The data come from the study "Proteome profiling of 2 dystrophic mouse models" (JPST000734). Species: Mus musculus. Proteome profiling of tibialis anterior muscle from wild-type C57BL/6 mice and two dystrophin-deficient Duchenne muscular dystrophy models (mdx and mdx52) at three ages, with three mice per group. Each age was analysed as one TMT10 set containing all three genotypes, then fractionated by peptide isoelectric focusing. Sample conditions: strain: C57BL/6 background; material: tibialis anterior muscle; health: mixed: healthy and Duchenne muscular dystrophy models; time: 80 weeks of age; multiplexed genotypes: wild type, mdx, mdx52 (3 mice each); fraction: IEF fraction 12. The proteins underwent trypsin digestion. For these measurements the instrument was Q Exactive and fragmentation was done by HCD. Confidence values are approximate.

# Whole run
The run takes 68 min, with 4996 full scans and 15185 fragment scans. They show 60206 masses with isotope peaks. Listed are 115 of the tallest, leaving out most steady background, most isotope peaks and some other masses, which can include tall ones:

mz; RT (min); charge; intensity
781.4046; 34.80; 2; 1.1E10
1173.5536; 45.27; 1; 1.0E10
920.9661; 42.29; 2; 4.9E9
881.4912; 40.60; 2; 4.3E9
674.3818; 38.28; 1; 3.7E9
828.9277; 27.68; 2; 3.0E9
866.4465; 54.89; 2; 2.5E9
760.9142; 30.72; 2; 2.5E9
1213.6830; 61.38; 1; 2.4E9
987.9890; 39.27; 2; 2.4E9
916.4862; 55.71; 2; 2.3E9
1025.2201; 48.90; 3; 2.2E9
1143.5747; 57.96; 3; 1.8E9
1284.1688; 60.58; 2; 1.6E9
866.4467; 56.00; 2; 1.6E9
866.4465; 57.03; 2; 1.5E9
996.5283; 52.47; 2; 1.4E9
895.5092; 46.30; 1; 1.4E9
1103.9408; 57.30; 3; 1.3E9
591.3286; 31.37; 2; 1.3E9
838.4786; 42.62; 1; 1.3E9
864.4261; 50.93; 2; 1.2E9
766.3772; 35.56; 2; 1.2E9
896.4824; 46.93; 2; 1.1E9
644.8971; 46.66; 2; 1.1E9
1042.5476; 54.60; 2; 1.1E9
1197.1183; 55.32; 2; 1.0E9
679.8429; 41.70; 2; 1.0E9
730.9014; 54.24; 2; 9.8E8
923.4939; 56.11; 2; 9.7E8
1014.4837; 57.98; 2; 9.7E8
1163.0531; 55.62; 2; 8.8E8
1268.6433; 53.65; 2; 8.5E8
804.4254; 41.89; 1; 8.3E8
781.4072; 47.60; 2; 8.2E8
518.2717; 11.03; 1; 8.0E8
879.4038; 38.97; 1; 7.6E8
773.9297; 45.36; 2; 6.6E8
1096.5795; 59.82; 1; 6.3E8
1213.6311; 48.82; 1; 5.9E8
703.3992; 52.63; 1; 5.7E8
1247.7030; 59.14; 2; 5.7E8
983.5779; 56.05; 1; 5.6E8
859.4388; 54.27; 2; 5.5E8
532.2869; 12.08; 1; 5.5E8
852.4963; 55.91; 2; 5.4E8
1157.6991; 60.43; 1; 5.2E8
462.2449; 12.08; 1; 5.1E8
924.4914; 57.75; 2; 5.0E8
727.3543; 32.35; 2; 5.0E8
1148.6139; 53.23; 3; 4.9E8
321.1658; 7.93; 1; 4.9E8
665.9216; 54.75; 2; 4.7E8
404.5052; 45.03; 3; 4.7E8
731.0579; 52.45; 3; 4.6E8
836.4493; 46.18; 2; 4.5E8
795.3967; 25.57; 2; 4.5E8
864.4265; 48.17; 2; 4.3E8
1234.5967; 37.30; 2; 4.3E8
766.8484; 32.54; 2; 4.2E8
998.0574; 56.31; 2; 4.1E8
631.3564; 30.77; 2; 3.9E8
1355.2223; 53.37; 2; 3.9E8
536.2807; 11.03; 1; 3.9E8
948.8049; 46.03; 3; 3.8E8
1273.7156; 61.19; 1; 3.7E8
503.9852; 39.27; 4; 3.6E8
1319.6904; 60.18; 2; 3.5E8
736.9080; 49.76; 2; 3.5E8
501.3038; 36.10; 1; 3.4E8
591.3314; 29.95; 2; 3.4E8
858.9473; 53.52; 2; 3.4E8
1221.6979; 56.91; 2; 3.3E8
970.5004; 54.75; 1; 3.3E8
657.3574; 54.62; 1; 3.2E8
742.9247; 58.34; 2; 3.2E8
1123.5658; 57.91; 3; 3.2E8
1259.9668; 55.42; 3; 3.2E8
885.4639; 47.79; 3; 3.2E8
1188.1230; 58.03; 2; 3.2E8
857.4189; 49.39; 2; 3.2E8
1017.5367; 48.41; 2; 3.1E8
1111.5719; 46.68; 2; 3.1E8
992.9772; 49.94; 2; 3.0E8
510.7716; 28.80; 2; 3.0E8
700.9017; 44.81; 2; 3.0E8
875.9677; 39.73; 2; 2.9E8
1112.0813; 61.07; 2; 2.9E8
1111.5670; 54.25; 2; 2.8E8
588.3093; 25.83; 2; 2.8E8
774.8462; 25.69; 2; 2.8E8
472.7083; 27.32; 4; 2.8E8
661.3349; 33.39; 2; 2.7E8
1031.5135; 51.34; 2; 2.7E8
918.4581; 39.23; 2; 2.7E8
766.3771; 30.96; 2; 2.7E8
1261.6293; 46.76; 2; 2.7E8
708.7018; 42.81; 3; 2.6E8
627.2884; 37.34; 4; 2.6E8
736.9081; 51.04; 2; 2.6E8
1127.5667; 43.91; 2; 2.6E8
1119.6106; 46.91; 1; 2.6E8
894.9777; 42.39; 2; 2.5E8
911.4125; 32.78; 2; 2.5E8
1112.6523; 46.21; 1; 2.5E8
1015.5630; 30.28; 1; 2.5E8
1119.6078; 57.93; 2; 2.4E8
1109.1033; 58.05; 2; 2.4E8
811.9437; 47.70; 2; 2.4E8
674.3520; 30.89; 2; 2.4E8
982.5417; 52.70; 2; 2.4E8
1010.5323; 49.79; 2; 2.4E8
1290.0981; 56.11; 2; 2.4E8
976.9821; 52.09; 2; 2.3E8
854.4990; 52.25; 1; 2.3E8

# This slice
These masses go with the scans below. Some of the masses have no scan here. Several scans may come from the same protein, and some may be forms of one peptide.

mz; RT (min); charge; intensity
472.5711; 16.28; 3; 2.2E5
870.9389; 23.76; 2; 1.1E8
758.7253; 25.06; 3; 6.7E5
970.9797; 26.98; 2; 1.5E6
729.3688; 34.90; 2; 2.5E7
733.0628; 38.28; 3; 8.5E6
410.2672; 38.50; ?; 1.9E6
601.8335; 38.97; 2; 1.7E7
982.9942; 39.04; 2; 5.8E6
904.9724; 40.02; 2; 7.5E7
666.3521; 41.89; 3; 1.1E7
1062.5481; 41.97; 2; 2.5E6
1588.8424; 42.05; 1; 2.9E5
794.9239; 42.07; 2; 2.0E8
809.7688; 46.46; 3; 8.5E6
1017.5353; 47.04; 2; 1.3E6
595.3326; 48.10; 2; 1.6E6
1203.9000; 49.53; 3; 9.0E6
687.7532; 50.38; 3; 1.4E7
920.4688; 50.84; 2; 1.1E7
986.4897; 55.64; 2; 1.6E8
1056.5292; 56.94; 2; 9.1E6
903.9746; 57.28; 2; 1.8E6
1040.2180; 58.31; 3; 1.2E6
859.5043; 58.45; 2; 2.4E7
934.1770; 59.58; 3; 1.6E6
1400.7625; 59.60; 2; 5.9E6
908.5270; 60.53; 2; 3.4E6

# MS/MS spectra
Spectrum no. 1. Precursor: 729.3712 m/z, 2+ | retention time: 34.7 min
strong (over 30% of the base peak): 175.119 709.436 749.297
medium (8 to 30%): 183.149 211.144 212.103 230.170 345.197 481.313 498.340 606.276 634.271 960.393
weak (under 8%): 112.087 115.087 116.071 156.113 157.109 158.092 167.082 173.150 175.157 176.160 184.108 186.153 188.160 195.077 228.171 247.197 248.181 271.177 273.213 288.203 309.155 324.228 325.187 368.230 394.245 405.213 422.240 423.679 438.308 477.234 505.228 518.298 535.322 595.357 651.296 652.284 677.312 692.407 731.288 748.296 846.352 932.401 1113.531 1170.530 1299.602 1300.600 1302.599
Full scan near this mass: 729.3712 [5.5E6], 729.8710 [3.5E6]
Peaks accounted for: 112.087 Imm-R-17; 157.109 y_1-18; 158.092 y_1-17; 175.119 y_1; 183.149 int. PL-28; 184.108 int. PN-28; 211.144 int. PL; 212.103 int. PN; 230.170 whole tag; 271.177 y_2-17; 288.203 y_2; 309.155 int. PNP; 324.228 int. PLI; 325.187 int. NPL; 345.197 b_1; 422.240 int. PNPL; 477.234 a_2; 481.313 y_4-17; 498.340 y_4; 505.228 b_2; 535.322 int. PNPLI; 595.357 y_5-17; 606.276 a_3; 634.271 b_3; 692.407 y_6-17; 709.436 y_6; 731.288 b_4-18; 749.297 b_4; 846.352 b_5; 932.401 a_6; 960.393 b_6; 1113.531 y_9; 1170.530 b_8
Candidate sequences:
* (+229.16)-DC(+57.02)EDPNPLIR (0.99)
Source protein: AP-1 complex subunit beta-1 (Ap1b1, O35643) (or a close relative)

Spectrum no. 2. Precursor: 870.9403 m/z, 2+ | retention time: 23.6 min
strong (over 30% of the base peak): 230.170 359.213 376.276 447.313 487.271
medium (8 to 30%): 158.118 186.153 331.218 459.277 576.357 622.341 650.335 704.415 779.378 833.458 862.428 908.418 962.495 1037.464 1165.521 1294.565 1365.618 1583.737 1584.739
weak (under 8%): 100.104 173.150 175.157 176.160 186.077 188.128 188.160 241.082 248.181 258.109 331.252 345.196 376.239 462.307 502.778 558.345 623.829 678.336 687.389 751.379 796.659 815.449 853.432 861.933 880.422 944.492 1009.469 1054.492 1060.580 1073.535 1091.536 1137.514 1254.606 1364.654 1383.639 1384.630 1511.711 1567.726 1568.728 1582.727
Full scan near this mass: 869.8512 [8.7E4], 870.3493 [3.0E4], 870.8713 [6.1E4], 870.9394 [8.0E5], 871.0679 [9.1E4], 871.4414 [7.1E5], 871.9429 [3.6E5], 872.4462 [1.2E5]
Peaks accounted for: 230.170 whole tag; 258.109 int. EQ; 331.218 a_1; 359.213 b_1; 376.276 y_1; 447.313 y_2; 459.277 a_2; 487.271 b_2; 558.345 y_3-18; 576.357 y_3; 622.341 a_3; 650.335 b_3; 687.389 y_4-17; 704.415 y_4; 751.379 a_4; 779.378 b_4; 815.449 y_5-18; 833.458 y_5; 861.933 prec-18^2; 862.428 prec-17^2; 880.422 a_5; 908.418 b_5; 944.492 y_6-18; 962.495 y_6; 1009.469 a_6; 1037.464 b_6; 1073.535 y_7-18; 1091.536 y_7; 1165.521 b_7; 1254.606 y_8; 1294.565 b_8; 1364.654 y_9-18
Candidate sequences:
* (+229.16)-EQYEEEQEAK(+229.16) (0.99)
Source protein: Myosin-4 (Myh4, Q5SX39) (or a close relative)

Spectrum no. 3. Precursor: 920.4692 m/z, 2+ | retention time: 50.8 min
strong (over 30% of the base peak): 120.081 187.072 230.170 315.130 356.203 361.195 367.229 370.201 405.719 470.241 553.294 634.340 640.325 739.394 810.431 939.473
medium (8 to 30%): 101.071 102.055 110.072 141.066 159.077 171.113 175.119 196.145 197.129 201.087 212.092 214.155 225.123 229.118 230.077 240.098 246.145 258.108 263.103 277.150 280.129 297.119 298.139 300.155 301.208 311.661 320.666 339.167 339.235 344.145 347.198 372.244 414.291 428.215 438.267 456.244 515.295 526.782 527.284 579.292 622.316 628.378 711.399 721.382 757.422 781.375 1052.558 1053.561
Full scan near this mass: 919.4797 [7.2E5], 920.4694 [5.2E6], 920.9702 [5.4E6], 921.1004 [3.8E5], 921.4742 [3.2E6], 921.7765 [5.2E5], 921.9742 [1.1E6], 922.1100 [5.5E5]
Peaks accounted for: 101.071 Imm-Q; 102.055 Imm-E; 110.072 Imm-H; 229.118 y_2-17; 230.170 whole tag; 246.145 y_2; 297.119 int. GEQ-18; 300.155 int. VAE; 315.130 int. GEQ; 339.235 a_1; 344.145 y_3-17; 367.229 b_1; 428.215 int. LGEQ; 438.267 b_2; 456.244 y_4-18; 470.241 b_7^2; 526.782 b_8^2; 527.284 b_8^2 iso1; 553.294 b_3; 622.316 b_4-18; 640.325 b_4; 711.399 a_5; 721.382 b_5-18; 739.394 b_5; 810.431 b_6; 939.473 b_7; 1052.558 b_8; 1053.561 b_8 iso1
Candidate sequences:
* (+229.16)-HADSVAELGEQIDNL (0.99)
Source protein: Myosin-4 (Myh4, Q5SX39) (or a close relative)

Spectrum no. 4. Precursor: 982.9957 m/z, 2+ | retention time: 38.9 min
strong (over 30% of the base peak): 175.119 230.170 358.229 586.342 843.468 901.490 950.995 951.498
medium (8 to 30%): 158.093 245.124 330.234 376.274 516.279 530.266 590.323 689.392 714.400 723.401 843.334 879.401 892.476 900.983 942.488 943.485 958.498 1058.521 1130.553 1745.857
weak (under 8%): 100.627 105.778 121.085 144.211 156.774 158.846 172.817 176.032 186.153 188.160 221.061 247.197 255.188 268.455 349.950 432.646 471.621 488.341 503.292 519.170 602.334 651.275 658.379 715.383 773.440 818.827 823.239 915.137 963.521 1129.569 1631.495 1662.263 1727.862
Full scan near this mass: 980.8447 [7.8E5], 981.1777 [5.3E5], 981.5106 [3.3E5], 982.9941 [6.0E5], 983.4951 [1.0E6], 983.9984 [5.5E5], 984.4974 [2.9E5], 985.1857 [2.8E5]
Peaks accounted for: 158.093 y_1-17; 175.119 y_1; 230.170 whole tag; 245.124 y_2-17; 330.234 a_1; 358.229 b_1; 503.292 y_4; 586.342 b_3; 590.323 y_5; 689.392 y_6; 715.383 b_4; 843.468 y_8-64; 943.485 b_5; 950.995 prec-64^2; 951.498 prec-64^2 iso1; 958.498 y_9-64; 1058.521 b_6; 1129.569 b_7
Candidate sequences:
* (+229.16)-QLDEK(+100.02)DAM(+15.99)VSQLSR (0.90)
Source protein: Myosin-4 (Myh4, Q5SX39)

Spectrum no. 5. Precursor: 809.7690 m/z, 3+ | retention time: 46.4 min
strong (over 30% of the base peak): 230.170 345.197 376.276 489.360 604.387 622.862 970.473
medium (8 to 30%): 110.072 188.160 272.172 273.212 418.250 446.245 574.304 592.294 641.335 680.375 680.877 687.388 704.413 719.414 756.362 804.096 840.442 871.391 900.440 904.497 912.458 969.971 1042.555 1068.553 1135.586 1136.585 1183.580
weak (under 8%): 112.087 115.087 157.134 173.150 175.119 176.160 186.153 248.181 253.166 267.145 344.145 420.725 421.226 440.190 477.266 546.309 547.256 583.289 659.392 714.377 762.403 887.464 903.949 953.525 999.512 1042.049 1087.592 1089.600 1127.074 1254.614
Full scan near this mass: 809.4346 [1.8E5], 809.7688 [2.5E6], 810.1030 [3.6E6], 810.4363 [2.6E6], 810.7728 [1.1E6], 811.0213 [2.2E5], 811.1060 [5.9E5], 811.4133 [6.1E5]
Peaks accounted for: 110.072 Imm-H; 112.087 Imm-R-17; 230.170 whole tag; 267.145 int. LH(+15.99); 344.145 int. LDD; 345.197 b_1; 376.276 y_1; 418.250 a_2; 420.725 b_5^2; 421.226 b_5^2 iso1; 446.245 b_2; 477.266 b_6^2; 489.360 y_2; 546.309 a_3; 574.304 b_3; 583.289 b_8-18^2; 592.294 b_8^2; 604.387 y_3; 622.862 y_9^2; 659.392 a_4; 680.375 y_10^2; 680.877 y_10^2 iso1; 687.388 b_4; 719.414 y_4; 762.403 b_11^2; 804.096 prec-17^3; 840.442 b_5; 887.464 y_6-17; 903.949 b_14-17^2; 904.497 y_6; 912.458 b_14^2; 953.525 b_6; 969.971 b_15^2; 970.473 b_15^2 iso1; 1042.049 y_16^2; 1042.555 y_16^2 iso1; 1068.553 b_7; 1183.580 b_8; 1254.614 b_9
Candidate sequences:
* (+229.16)-DTQLH(+15.99)LDDALRGQDDLK(+229.16) (0.90)
Source protein: Myosin-4 (Myh4, Q5SX39)

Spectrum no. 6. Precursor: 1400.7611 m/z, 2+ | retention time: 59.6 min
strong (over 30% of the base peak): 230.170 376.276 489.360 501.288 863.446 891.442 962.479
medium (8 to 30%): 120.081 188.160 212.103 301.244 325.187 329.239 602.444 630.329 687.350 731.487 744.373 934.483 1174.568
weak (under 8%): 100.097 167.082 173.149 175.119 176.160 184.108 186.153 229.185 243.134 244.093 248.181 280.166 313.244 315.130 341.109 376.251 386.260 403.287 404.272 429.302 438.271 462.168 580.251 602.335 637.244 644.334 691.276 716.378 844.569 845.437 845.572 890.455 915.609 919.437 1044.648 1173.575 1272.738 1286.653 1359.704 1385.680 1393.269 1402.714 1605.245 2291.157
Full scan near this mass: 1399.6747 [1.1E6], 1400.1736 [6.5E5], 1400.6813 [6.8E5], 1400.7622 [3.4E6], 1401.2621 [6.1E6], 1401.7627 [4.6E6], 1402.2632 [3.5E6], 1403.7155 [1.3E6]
Peaks accounted for: 120.081 Imm-F; 184.108 int. PN-28; 212.103 int. PN; 230.170 whole tag; 243.134 int. LE; 244.093 int. EN; 301.244 a_1; 315.130 int. NEA; 325.187 int. PNI; 329.239 b_1; 376.276 y_1; 386.260 b_2; 438.271 int. PNIL; 489.360 y_2; 501.288 b_3; 602.335 a_4; 602.444 y_3; 630.329 b_4; 687.350 b_5; 716.378 a_6; 731.487 y_4; 744.373 b_6; 844.569 y_5; 863.446 a_7; 891.442 b_7; 915.609 y_6; 934.483 a_8; 962.479 b_8; 1044.648 y_7; 1173.575 b_10; 1272.738 y_9; 1286.653 b_11
Candidate sequences:
* (+229.16)-VGDEGGFAPNILENNEALELLK(+229.16) (0.99)
Source protein: Beta-enolase (Eno3, P21550)

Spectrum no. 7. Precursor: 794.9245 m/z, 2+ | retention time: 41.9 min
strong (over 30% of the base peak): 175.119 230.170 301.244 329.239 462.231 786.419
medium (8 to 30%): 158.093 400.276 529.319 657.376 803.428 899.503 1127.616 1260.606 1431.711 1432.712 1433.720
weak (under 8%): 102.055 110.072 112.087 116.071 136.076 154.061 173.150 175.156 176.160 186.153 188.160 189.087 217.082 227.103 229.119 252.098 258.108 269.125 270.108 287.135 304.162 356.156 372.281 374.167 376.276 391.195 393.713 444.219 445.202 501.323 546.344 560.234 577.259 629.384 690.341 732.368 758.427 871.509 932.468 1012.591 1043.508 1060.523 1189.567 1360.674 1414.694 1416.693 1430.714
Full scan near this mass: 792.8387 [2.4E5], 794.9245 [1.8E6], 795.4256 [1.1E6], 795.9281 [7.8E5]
Peaks accounted for: 102.055 Imm-E; 112.087 Imm-R-17; 158.093 y_1-17; 175.119 y_1; 189.087 int. SE-28; 217.082 int. SE; 229.119 int. LD; 230.170 whole tag; 258.108 int. EQ; 287.135 y_2-17; 301.244 a_1; 304.162 y_2; 329.239 b_1; 372.281 a_2; 374.167 y_3-17; 391.195 y_3; 400.276 b_2; 444.219 y_4-18; 445.202 y_4-17; 462.231 y_4; 501.323 a_3; 529.319 b_3; 560.234 y_5-17; 577.259 y_5; 629.384 a_4; 657.376 b_4; 690.341 y_6; 758.427 a_5; 786.419 b_5; 803.428 y_7; 871.509 a_6; 899.503 b_6; 932.468 y_8; 1012.591 b_7; 1043.508 y_9-17; 1060.523 y_9; 1127.616 b_8; 1189.567 y_10; 1260.606 y_11
Candidate sequences:
* (+229.16)-VAEQELLDASER (0.99)
Source protein: Myosin-4 (Myh4, Q5SX39)

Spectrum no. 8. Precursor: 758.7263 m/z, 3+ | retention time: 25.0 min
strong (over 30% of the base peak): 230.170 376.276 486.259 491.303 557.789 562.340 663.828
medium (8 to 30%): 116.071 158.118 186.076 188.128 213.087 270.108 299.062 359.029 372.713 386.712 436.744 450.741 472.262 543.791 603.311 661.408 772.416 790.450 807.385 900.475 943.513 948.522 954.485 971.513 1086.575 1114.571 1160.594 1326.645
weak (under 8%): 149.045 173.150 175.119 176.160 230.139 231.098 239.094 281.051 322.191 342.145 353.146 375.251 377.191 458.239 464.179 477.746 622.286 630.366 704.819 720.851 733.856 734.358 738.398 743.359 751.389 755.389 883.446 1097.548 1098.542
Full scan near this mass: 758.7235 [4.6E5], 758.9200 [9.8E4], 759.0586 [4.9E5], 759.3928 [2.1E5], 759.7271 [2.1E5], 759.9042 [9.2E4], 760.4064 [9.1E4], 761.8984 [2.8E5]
Peaks accounted for: 213.087 int. PD; 230.170 whole tag; 231.098 int. TE; 270.108 int. PDG; 322.191 b_3^2; 376.276 y_1; 386.712 b_4^2; 450.741 b_5^2; 477.746 b_6-17^2; 486.259 b_6^2; 491.303 y_2; 557.789 b_7^2; 562.340 y_3; 661.408 y_4; 663.828 b_9^2; 733.856 b_11-18^2; 734.358 b_11-18^2 iso1; 755.389 b_4-17; 772.416 b_4; 790.450 y_5; 807.385 b_12^2; 883.446 b_5-17; 900.475 b_5; 943.513 a_6; 948.522 y_7; 954.485 b_6-17; 971.513 b_6; 1086.575 a_7; 1097.548 b_7-17; 1098.542 b_7-17 iso1; 1114.571 b_7; 1160.594 y_9; 1326.645 b_9
Candidate sequences:
* (+229.16)-QREEQAE(+14.02)PDGTEVADK(+229.16) (0.90)
Source protein: Myosin-4 (Myh4, Q5SX39) (or a close relative)

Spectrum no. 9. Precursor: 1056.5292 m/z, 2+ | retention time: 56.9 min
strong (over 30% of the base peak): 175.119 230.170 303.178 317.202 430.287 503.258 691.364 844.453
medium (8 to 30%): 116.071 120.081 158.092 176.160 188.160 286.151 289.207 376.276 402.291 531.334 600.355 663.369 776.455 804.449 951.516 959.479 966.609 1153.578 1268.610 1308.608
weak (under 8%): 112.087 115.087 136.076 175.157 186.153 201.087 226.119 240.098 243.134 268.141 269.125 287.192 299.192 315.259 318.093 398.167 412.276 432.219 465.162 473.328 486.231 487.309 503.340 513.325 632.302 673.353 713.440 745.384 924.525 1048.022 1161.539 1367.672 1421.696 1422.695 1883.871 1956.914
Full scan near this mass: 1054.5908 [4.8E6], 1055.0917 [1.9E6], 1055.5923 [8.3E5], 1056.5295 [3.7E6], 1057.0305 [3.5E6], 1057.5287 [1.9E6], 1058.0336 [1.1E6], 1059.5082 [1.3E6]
Peaks accounted for: 112.087 Imm-R-17; 120.081 Imm-F; 158.092 y_1-17; 175.119 y_1; 201.087 int. EA; 230.170 whole tag; 243.134 int. LE; 286.151 y_2-17; 289.207 a_1; 303.178 y_2; 317.202 b_1; 318.093 int. SDD; 402.291 a_2; 412.276 b_2-18; 430.287 b_2; 432.219 y_3; 465.162 int. FSDD; 486.231 y_4-17; 503.258 y_4; 503.340 a_3; 513.325 b_3-18; 531.334 b_3; 632.302 y_5; 663.369 a_4; 673.353 b_4-18; 691.364 b_4; 745.384 y_6; 776.455 a_5; 804.449 b_5; 844.453 y_7; 951.516 b_6; 959.479 y_8; 1048.022 prec-17^2; 1153.578 b_8; 1161.539 y_10; 1268.610 b_9; 1308.608 y_11; 1367.672 b_10; 1421.696 y_12; 1422.695 y_12 iso1
Candidate sequences:
* (+229.16)-SLTC(+57.02)LFSDDVLEAEQR (0.99)
Source protein: Myomesin-3 (Myom3, A2ABU4)

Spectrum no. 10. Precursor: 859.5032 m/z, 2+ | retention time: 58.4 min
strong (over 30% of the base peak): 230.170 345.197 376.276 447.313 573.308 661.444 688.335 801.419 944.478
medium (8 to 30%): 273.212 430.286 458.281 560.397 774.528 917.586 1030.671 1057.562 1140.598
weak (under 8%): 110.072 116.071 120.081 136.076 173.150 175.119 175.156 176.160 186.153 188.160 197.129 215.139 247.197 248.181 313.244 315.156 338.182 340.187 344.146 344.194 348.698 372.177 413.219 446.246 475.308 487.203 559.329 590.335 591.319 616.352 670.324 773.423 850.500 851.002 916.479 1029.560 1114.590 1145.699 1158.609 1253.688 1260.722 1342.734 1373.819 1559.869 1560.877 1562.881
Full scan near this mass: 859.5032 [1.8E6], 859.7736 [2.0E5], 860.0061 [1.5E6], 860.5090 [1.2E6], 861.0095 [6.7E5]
Peaks accounted for: 197.129 int. LT-18; 215.139 int. LT; 230.170 whole tag; 344.146 int. IDD; 345.197 b_1; 372.177 int. DLE(+14.02); 376.276 y_1; 430.286 a_2; 447.313 y_2; 458.281 b_2; 487.203 int. DDLE(+14.02); 560.397 y_3; 573.308 b_3; 661.444 y_4; 670.324 b_4-18; 688.335 b_4; 773.423 a_5; 774.528 y_5; 801.419 b_5; 850.500 prec-18^2; 851.002 prec-18^2 iso1; 916.479 a_6; 917.586 y_6; 944.478 b_6; 1029.560 a_7; 1030.671 y_7; 1057.562 b_7; 1140.598 b_8-18; 1145.699 y_8; 1158.609 b_8; 1253.688 b_9-18; 1260.722 y_9; 1342.734 b_10; 1373.819 y_10
Candidate sequences:
* (+229.16)-DIDDLE(+14.02)LTLAK(+229.16) (0.90)
Source protein: Myosin-4 (Myh4, Q5SX39) (or a close relative)

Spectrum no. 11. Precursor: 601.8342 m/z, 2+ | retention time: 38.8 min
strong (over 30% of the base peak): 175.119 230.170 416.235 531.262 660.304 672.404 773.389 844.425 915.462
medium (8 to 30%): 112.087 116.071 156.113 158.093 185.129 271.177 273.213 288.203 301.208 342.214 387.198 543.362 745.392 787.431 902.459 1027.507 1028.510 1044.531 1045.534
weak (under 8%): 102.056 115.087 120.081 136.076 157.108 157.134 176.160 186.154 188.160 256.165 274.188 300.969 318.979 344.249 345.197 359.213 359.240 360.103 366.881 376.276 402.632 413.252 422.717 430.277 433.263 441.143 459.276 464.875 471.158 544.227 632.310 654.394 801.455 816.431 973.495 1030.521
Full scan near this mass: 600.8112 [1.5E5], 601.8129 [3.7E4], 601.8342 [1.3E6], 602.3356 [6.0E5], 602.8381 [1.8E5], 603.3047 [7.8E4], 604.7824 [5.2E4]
Peaks accounted for: 102.056 Imm-E; 112.087 Imm-R-17; 157.108 y_1-18; 157.134 int. LA-28; 158.093 y_1-17; 175.119 y_1; 185.129 int. LA; 230.170 whole tag; 256.165 int. LAA; 271.177 y_2-17; 273.213 a_1; 288.203 y_2; 301.208 b_1; 342.214 y_3-17; 359.240 y_3; 360.103 int. DDE; 413.252 y_4-17; 416.235 b_2; 430.277 y_4; 531.262 b_3; 543.362 y_5; 632.310 a_4; 654.394 y_6-18; 660.304 b_4; 672.404 y_6; 745.392 a_5; 773.389 b_5; 787.431 y_7; 816.431 a_6; 844.425 b_6; 902.459 y_8; 915.462 b_7
Candidate sequences:
* (+229.16)-ADDELAALR (0.99)
Source protein: Nestin (Nes, Q6P5H2)

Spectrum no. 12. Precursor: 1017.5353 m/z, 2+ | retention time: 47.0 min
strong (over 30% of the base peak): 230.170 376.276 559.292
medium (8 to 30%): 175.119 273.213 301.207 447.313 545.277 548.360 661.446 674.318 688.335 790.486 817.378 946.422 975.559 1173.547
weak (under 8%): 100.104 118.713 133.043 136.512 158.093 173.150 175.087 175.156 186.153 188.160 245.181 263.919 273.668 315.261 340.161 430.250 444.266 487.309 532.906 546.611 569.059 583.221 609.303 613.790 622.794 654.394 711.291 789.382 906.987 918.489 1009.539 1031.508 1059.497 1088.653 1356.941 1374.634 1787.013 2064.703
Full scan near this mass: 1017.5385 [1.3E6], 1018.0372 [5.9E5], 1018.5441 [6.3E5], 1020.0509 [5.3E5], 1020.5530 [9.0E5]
Peaks accounted for: 230.170 whole tag; 273.213 a_1; 301.207 b_1; 376.276 y_1; 444.266 b_2; 447.313 y_2; 548.360 y_3; 559.292 b_3; 661.446 y_4; 688.335 b_4; 789.382 a_5; 790.486 y_5; 817.378 b_5; 946.422 b_6; 975.559 y_7; 1031.508 a_7; 1059.497 b_7; 1088.653 y_8; 1173.547 b_8
Candidate sequences:
* (+229.16)-AE(+14.02)DEEEINAELTAK(+229.16) (0.45)
* (+229.16)-AEDE(+14.02)EEINAELTAK(+229.16) (0.20)
* (+229.16)-AEDEE(+14.02)EINAELTAK(+229.16) (0.20)
* (+229.16)-AED(+14.02)EEEINAELTAK(+229.16) (0.05)
Positional isomers that this scan does not fully resolve.
Source protein: Myosin-4 (Myh4, Q5SX39) (or a close relative)

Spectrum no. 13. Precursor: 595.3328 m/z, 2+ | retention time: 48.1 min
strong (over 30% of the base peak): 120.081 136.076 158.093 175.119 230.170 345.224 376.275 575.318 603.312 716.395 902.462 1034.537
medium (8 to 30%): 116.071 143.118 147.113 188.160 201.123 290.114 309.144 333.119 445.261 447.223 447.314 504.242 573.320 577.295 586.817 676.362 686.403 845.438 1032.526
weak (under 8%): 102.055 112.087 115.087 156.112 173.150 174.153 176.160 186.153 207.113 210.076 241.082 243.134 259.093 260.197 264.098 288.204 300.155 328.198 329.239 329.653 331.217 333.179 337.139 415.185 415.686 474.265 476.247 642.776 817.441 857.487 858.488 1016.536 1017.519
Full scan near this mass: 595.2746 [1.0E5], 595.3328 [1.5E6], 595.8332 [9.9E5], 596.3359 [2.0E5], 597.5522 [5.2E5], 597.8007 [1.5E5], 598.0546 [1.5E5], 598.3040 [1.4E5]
Peaks accounted for: 102.055 Imm-E; 112.087 Imm-R-17; 158.093 y_1-17; 175.119 y_1; 230.170 whole tag; 288.204 y_2; 300.155 int. LEG; 328.198 y_3-17; 333.179 b_1; 345.224 y_3; 447.223 b_2; 474.265 y_4; 476.247 a_3; 504.242 b_3; 575.318 a_4; 586.817 prec-17^2; 603.312 b_4; 716.395 b_5; 817.441 a_6; 845.438 b_6; 857.487 y_8; 902.462 b_7
Candidate sequences:
* (+229.16)-CNGVLEGIR (0.99)
Source protein: Myosin-4 (Myh4, Q5SX39) (or a close relative)

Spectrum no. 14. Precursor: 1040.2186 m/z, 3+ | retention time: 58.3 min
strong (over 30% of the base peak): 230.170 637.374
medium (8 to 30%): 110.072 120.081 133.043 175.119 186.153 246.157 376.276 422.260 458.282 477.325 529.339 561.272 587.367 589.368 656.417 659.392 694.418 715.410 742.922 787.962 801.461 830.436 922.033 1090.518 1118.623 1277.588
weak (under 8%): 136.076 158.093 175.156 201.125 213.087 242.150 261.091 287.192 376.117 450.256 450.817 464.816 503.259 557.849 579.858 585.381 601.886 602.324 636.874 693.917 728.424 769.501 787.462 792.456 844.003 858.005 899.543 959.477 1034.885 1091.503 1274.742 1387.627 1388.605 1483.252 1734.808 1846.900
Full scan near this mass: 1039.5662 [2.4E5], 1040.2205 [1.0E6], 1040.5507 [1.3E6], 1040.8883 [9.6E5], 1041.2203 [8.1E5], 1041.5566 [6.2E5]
Peaks accounted for: 158.093 y_1-17; 175.119 y_1; 201.125 int. IS; 230.170 whole tag; 242.150 int. QI; 246.157 y_2; 261.091 int. EM; 376.117 int. MED; 458.282 b_1; 464.816 b_3^2; 503.259 y_4; 529.339 b_4^2; 579.858 b_5^2; 602.324 y_5; 637.374 b_6^2; 693.917 b_7^2; 715.410 y_6; 728.424 b_8-18^2; 792.456 b_9-18^2; 801.461 b_9^2; 830.436 y_7; 858.005 b_10^2; 922.033 b_11^2; 959.477 y_8; 1090.518 y_9; 1387.627 y_12-17
Candidate sequences:
* (+229.16)-K(+100.02)K(+229.16)LETDISQIQGEMEDIVQEAR (0.90)
Source protein: Myosin-4 (Myh4, Q5SX39) (or a close relative)

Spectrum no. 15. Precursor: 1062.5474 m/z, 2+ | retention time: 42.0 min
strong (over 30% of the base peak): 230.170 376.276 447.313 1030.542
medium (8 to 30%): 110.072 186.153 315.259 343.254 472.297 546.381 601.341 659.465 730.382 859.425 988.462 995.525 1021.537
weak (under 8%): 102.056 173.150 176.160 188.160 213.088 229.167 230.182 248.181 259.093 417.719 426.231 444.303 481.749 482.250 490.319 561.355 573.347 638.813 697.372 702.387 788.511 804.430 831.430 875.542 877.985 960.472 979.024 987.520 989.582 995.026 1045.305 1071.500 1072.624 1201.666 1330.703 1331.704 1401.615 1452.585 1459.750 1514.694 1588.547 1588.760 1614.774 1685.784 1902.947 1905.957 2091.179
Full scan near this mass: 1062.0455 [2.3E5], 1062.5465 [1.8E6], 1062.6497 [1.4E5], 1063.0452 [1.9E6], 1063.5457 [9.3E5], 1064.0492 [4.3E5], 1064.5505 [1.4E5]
Peaks accounted for: 102.056 Imm-E; 230.170 whole tag; 259.093 int. EE; 315.259 a_1; 343.254 b_1; 376.276 y_1; 444.303 a_2; 447.313 y_2; 472.297 b_2; 546.381 y_3; 573.347 a_3; 601.341 b_3; 659.465 y_4; 702.387 a_4; 730.382 b_4; 788.511 y_5; 831.430 a_5; 859.425 b_5; 875.542 y_6; 960.472 a_6; 988.462 b_6; 989.582 y_7; 1030.542 prec-64^2; 1071.500 b_7-64; 1072.624 y_8-64; 1201.666 y_9-64; 1330.703 y_10-64; 1331.704 y_10-64 iso1; 1401.615 b_10-64; 1459.750 y_11-64
Candidate sequences:
* (+229.16)-LEEEEEM(+15.99)NSELVAK(+229.16) (0.99)
Source protein: a variant or close relative of Myosin-4 (Myh4, Q5SX39)

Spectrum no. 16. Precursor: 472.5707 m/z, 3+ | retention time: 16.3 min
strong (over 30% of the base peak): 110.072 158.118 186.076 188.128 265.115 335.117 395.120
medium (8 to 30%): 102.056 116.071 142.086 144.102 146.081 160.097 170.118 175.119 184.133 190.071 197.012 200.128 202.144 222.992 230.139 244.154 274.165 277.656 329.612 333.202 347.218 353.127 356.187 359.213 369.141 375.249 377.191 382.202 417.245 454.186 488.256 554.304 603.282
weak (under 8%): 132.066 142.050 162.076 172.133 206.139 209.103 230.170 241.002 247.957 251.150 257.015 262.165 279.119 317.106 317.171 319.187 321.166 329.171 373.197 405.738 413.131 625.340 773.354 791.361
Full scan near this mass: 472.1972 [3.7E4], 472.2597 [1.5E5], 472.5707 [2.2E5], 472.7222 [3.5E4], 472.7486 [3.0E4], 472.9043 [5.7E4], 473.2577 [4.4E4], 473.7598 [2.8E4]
Peaks accounted for: 102.056 Imm-E; 110.072 Imm-H; 175.119 y_1; 230.170 whole tag; 277.656 y_4^2; 359.213 b_1; 417.245 y_3; 488.256 b_2; 554.304 y_4; 603.282 b_3; 625.340 y_5; 773.354 b_5-18; 791.361 b_5
Candidate sequences:
* (+229.16)-EQ(+0.98)DTSAHLER (0.99)
Source protein: Myosin-4 (Myh4, Q5SX39) (or a close relative)

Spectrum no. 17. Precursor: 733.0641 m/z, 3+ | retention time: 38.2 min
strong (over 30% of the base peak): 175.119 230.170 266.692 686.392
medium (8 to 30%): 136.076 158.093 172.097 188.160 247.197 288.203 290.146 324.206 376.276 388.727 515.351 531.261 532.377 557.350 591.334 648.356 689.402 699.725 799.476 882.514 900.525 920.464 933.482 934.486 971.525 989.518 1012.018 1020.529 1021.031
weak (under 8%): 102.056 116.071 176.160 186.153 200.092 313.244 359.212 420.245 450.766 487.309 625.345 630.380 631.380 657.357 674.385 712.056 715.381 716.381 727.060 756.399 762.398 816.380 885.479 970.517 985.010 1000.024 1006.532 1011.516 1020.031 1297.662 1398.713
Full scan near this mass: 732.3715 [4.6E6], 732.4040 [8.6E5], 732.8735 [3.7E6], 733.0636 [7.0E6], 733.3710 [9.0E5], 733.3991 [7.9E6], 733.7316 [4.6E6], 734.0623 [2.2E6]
Peaks accounted for: 102.056 Imm-E; 136.076 Imm-Y; 230.170 whole tag; 266.692 y_2^2; 324.206 y_3^2; 376.276 y_1; 388.727 y_4^2; 450.766 b_5^2; 515.351 y_2-17; 532.377 y_2; 557.350 b_2; 630.380 y_3-17; 686.392 b_3; 727.060 prec-18^3; 756.399 y_10^2; 799.476 b_4; 882.514 b_5-18; 900.525 b_5; 989.518 y_6-17; 1006.532 y_6; 1297.662 y_8; 1398.713 y_9
Candidate sequences:
* (+229.16)-VK(+100.02)ELTYQTEEDRK(+229.16) (0.90)
Source protein: Myosin-4 (Myh4, Q5SX39) (or a close relative)

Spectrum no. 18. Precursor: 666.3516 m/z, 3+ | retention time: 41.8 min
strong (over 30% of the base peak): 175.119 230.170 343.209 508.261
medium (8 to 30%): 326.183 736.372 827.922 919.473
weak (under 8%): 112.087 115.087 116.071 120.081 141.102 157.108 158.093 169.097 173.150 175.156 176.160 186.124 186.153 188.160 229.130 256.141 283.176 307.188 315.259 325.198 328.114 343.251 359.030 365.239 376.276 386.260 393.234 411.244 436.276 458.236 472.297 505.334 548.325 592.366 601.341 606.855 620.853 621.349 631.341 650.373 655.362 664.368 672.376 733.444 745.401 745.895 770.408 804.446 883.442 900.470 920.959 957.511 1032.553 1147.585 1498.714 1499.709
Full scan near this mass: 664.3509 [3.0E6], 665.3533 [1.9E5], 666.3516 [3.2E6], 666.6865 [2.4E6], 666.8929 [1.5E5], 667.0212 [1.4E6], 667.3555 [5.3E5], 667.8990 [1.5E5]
Peaks accounted for: 112.087 Imm-R-17; 120.081 Imm-F; 141.102 int. PA-28; 157.108 y_1-18; 158.093 y_1-17; 169.097 int. PA; 175.119 y_1; 229.130 y_2-17; 230.170 whole tag; 325.198 y_3-18; 326.183 y_3-17; 328.114 int. PDD; 343.209 y_3; 365.239 a_1; 393.234 b_1; 458.236 y_4; 505.334 int. FK(+229.16); 508.261 b_2; 592.366 int. FK(+229.16)S; 620.853 b_6^2; 621.349 b_3; 631.341 y_9^2; 655.362 b_7-18^2; 664.368 b_7^2; 733.444 int. LDFK(+229.16); 736.372 b_4; 745.401 y_11^2; 770.408 b_9^2; 827.922 b_10^2; 883.442 b_5
Candidate sequences:
* (+229.16)-YDLDFK(+229.16)SPDDPAR (0.99)
Source protein: Beta-enolase (Eno3, P21550)

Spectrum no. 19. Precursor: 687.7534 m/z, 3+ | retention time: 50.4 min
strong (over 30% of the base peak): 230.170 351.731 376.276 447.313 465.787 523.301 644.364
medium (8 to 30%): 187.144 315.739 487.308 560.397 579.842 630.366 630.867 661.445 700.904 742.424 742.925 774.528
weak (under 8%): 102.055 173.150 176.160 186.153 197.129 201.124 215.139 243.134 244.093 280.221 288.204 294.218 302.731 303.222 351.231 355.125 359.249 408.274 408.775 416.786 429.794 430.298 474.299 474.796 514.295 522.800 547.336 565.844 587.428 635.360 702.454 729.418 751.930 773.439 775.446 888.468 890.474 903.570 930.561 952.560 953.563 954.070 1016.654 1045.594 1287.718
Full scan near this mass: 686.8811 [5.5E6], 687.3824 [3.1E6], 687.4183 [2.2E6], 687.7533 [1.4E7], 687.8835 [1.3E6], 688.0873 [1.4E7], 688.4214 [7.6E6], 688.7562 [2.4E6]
Compared with scan 10, the neutral mass is about 343.25 Da heavier. The peaks in common include that scan's y_1, y_2, y_3, y_4 and y_5. Shifted by that mass: scan 10's b_6 to 1287.718 (b_7 here).
Peaks accounted for: 102.055 Imm-E; 187.144 int. LT-28; 197.129 int. LT-18; 215.139 int. LT; 230.170 whole tag; 243.134 int. LE; 294.218 b_1^2; 351.731 b_2^2; 359.249 y_1-17; 376.276 y_1; 408.274 b_3^2; 447.313 y_2; 465.787 b_4^2; 514.295 b_5-18^2; 523.301 b_5^2; 560.397 y_3; 579.842 b_6^2; 587.428 b_1; 635.360 b_7-18^2; 644.364 b_7^2; 661.445 y_4; 700.904 b_8^2; 702.454 b_2; 742.424 b_9-18^2; 742.925 b_9-18^2 iso1; 774.528 y_5; 903.570 y_6; 930.561 b_4; 1016.654 y_7; 1045.594 b_5; 1287.718 b_7
Candidate sequences:
* (+229.16)-K(+229.16)DIDDLELTLAK(+229.16) (0.99)
Source protein: Myosin-4 (Myh4, Q5SX39) (or a close relative)

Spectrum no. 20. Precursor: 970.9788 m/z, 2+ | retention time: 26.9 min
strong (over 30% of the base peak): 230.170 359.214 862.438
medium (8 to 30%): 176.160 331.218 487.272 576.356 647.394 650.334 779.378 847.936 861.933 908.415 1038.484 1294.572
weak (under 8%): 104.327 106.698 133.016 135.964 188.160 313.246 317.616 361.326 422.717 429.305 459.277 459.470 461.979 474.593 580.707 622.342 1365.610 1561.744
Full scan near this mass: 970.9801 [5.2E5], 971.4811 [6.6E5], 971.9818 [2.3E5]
Compared with scan 2, this peptide measures about 200.08 Da heavier. The peaks in common include that scan's b_1, b_2, b_3, b_4, b_5 and b_8. Shifted by that mass: scan 2's b_7 to 1365.610 (b_9 here), y_1 to 576.356 (y_3 here), y_2 to 647.394 (y_4 here).
Peaks accounted for: 230.170 whole tag; 331.218 a_1; 359.214 b_1; 429.305 int. AK(+229.16); 459.277 a_2; 487.272 b_2; 576.356 y_3; 622.342 a_3; 647.394 y_4; 650.334 b_3; 779.378 b_4; 861.933 b_10^2; 862.438 b_10^2 iso1; 908.415 b_5; 1294.572 b_8; 1365.610 b_9
Candidate sequences:
* (+229.16)-EQYEEEQEAK(+229.16)AE (0.99)
Source protein: Myosin-4 (Myh4, Q5SX39) (or a close relative)

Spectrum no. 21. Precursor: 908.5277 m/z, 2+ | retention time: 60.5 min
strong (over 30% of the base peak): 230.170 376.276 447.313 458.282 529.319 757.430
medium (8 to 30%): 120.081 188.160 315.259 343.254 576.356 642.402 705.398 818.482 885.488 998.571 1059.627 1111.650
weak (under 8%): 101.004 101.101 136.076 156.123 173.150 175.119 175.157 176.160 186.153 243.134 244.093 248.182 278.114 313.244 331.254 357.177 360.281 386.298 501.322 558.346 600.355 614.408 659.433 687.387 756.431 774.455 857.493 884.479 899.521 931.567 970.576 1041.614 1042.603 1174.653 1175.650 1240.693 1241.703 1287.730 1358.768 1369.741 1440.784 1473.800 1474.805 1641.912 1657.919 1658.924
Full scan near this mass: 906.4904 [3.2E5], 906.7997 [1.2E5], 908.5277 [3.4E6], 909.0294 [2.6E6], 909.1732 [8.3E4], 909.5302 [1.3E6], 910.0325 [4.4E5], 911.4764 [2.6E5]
Peaks accounted for: 230.170 whole tag; 243.134 int. LE; 244.093 int. DQ; 315.259 a_1; 343.254 b_1; 357.177 int. LDQ; 376.276 y_1; 447.313 y_2; 458.282 b_2; 501.322 a_3; 529.319 b_3; 558.346 y_3-18; 576.356 y_3; 614.408 a_4; 642.402 b_4; 687.387 y_4-18; 705.398 y_4; 757.430 b_5; 818.482 y_5; 857.493 a_6; 885.488 b_6; 899.521 prec-18^2; 931.567 y_6; 970.576 a_7; 998.571 b_7; 1041.614 y_7-18; 1042.603 y_7-17; 1059.627 y_7; 1111.650 b_8; 1174.653 y_8; 1175.650 y_8 iso1; 1240.693 b_9; 1241.703 b_9 iso1; 1287.730 y_9; 1358.768 y_10; 1369.741 b_10; 1440.784 b_11; 1473.800 y_11; 1474.805 y_11 iso1
Candidate sequences:
* (+229.16)-LDALDQLLEEAK(+229.16) (0.99)
Source protein: ADP-ribosylation factor-binding protein GGA3 (Gga3, Q8BMI3)

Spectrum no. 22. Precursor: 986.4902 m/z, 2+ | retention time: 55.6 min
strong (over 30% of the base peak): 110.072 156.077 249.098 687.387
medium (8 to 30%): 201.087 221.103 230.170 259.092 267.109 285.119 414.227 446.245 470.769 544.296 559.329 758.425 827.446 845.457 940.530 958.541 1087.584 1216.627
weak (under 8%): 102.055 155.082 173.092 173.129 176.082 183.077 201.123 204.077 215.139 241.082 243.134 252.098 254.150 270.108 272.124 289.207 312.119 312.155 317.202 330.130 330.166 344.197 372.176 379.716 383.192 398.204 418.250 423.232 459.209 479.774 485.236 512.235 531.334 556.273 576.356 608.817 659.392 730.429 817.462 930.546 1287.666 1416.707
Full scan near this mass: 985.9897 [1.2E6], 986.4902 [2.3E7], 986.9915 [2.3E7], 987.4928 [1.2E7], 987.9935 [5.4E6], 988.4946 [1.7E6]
Peaks accounted for: 102.055 Imm-E; 110.072 Imm-H; 156.077 y_1; 173.092 int. EA-28; 173.129 int. SL-28; 183.077 int. EA-18; 201.087 int. EA; 201.123 int. SL; 215.139 int. EL-28; 230.170 whole tag; 241.082 int. EE-18; 243.134 int. EL; 259.092 int. EE; 267.109 y_2-18; 272.124 int. AEA; 285.119 y_2; 289.207 a_1; 312.119 int. EEA-18; 312.155 int. SLE-18; 317.202 b_1; 330.130 int. EEA; 330.166 int. SLE; 372.176 int. LEE; 398.204 y_3; 418.250 a_2; 446.245 b_2; 459.209 int. SLEE; 485.236 y_4; 531.334 a_3; 556.273 y_5; 559.329 b_3; 659.392 a_4; 687.387 b_4; 730.429 a_5; 758.425 b_5; 817.462 a_6; 827.446 b_6-18; 845.457 b_6; 930.546 a_7; 940.530 b_7-18; 958.541 b_7; 1087.584 b_8; 1216.627 b_9; 1287.666 b_10; 1416.707 b_11
Candidate sequences:
* (+229.16)-SELQASLEEAEASLEH (0.99)
Source protein: Myosin-4 (Myh4, Q5SX39)

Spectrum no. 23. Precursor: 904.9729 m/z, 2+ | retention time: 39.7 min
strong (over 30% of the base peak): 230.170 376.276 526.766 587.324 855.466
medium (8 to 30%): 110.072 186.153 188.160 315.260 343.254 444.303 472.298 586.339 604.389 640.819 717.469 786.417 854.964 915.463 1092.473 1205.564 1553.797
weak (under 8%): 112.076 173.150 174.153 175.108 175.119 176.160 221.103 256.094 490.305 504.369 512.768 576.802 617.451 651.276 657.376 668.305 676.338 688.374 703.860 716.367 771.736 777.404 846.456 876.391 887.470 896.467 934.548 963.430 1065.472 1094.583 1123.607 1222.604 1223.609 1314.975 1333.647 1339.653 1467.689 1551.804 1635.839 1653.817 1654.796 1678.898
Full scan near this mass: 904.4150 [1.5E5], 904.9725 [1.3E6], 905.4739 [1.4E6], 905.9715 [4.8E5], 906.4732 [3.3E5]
Peaks accounted for: 230.170 whole tag; 315.260 a_1; 343.254 b_1; 376.276 y_1; 444.303 a_2; 472.298 b_2; 587.324 b_3; 604.389 y_2; 688.374 a_4; 716.367 b_4; 717.469 y_3; 876.391 b_5; 896.467 prec-17^2; 963.430 b_6; 1092.473 b_7; 1205.564 b_8
Candidate sequences:
* (+229.16)-LEDEC(+57.02)SELK(+100.02)K(+229.16) (0.90)
Source protein: Myosin-4 (Myh4, Q5SX39) (or a close relative)

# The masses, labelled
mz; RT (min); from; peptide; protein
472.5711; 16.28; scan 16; (+229.16)-EQ(+0.98)DTSAHLER; Myh4 (or a close relative)
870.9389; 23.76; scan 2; (+229.16)-EQYEEEQEAK(+229.16); Myh4 (or a close relative)
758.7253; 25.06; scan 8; (+229.16)-QREEQAE(+14.02)PDGTEVADK(+229.16); Myh4 (or a close relative)
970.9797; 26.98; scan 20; (+229.16)-EQYEEEQEAK(+229.16)AE; Myh4 (or a close relative)
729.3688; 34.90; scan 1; (+229.16)-DC(+57.02)EDPNPLIR; Ap1b1 (or a close relative)
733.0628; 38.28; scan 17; (+229.16)-VK(+100.02)ELTYQTEEDRK(+229.16); Myh4 (or a close relative)
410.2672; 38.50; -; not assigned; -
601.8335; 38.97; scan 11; (+229.16)-ADDELAALR; Nes
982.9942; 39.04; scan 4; (+229.16)-QLDEK(+100.02)DAM(+15.99)VSQLSR; Myh4
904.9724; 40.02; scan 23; (+229.16)-LEDEC(+57.02)SELK(+100.02)K(+229.16); Myh4 (or a close relative)
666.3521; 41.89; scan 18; (+229.16)-YDLDFK(+229.16)SPDDPAR; Eno3
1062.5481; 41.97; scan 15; (+229.16)-LEEEEEM(+15.99)NSELVAK(+229.16); a variant or close relative of Myh4
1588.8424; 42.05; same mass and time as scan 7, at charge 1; (+229.16)-VAEQELLDASER; Myh4
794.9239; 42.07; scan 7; (+229.16)-VAEQELLDASER; Myh4
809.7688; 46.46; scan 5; (+229.16)-DTQLH(+15.99)LDDALRGQDDLK(+229.16); Myh4
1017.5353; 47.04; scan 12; (+229.16)-AE(+14.02)DEEEINAELTAK(+229.16) (site uncertain); Myh4 (or a close relative)
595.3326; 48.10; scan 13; (+229.16)-CNGVLEGIR; Myh4 (or a close relative)
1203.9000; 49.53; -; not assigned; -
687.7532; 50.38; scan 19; (+229.16)-K(+229.16)DIDDLELTLAK(+229.16); Myh4 (or a close relative)
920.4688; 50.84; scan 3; (+229.16)-HADSVAELGEQIDNL; Myh4 (or a close relative)
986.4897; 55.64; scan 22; (+229.16)-SELQASLEEAEASLEH; Myh4
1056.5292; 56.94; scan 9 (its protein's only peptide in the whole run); (+229.16)-SLTC(+57.02)LFSDDVLEAEQR; Myom3 (rests on one peptide)
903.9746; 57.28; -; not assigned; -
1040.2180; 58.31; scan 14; (+229.16)-K(+100.02)K(+229.16)LETDISQIQGEMEDIVQEAR; Myh4 (or a close relative)
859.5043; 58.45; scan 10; (+229.16)-DIDDLE(+14.02)LTLAK(+229.16); Myh4 (or a close relative)
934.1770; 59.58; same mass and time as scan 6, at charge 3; (+229.16)-VGDEGGFAPNILENNEALELLK(+229.16); Eno3
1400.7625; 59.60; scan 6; (+229.16)-VGDEGGFAPNILENNEALELLK(+229.16); Eno3
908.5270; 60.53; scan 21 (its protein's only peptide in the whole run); (+229.16)-LDALDQLLEEAK(+229.16); Gga3 (rests on one peptide)

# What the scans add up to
- Scans 2, 3, 4, 5, 7, 8, 10, 12, 13, 14, 15, 16, 17, 19, 20, 22 and 23: 17 peptides of Myosin-4 (Myh4, Q5SX39) or of its close relatives.
- Scans 6 and 18: 2 peptides of Beta-enolase (Eno3, P21550). These scans cover residues 207-228 and 257-269 of its 434 residues.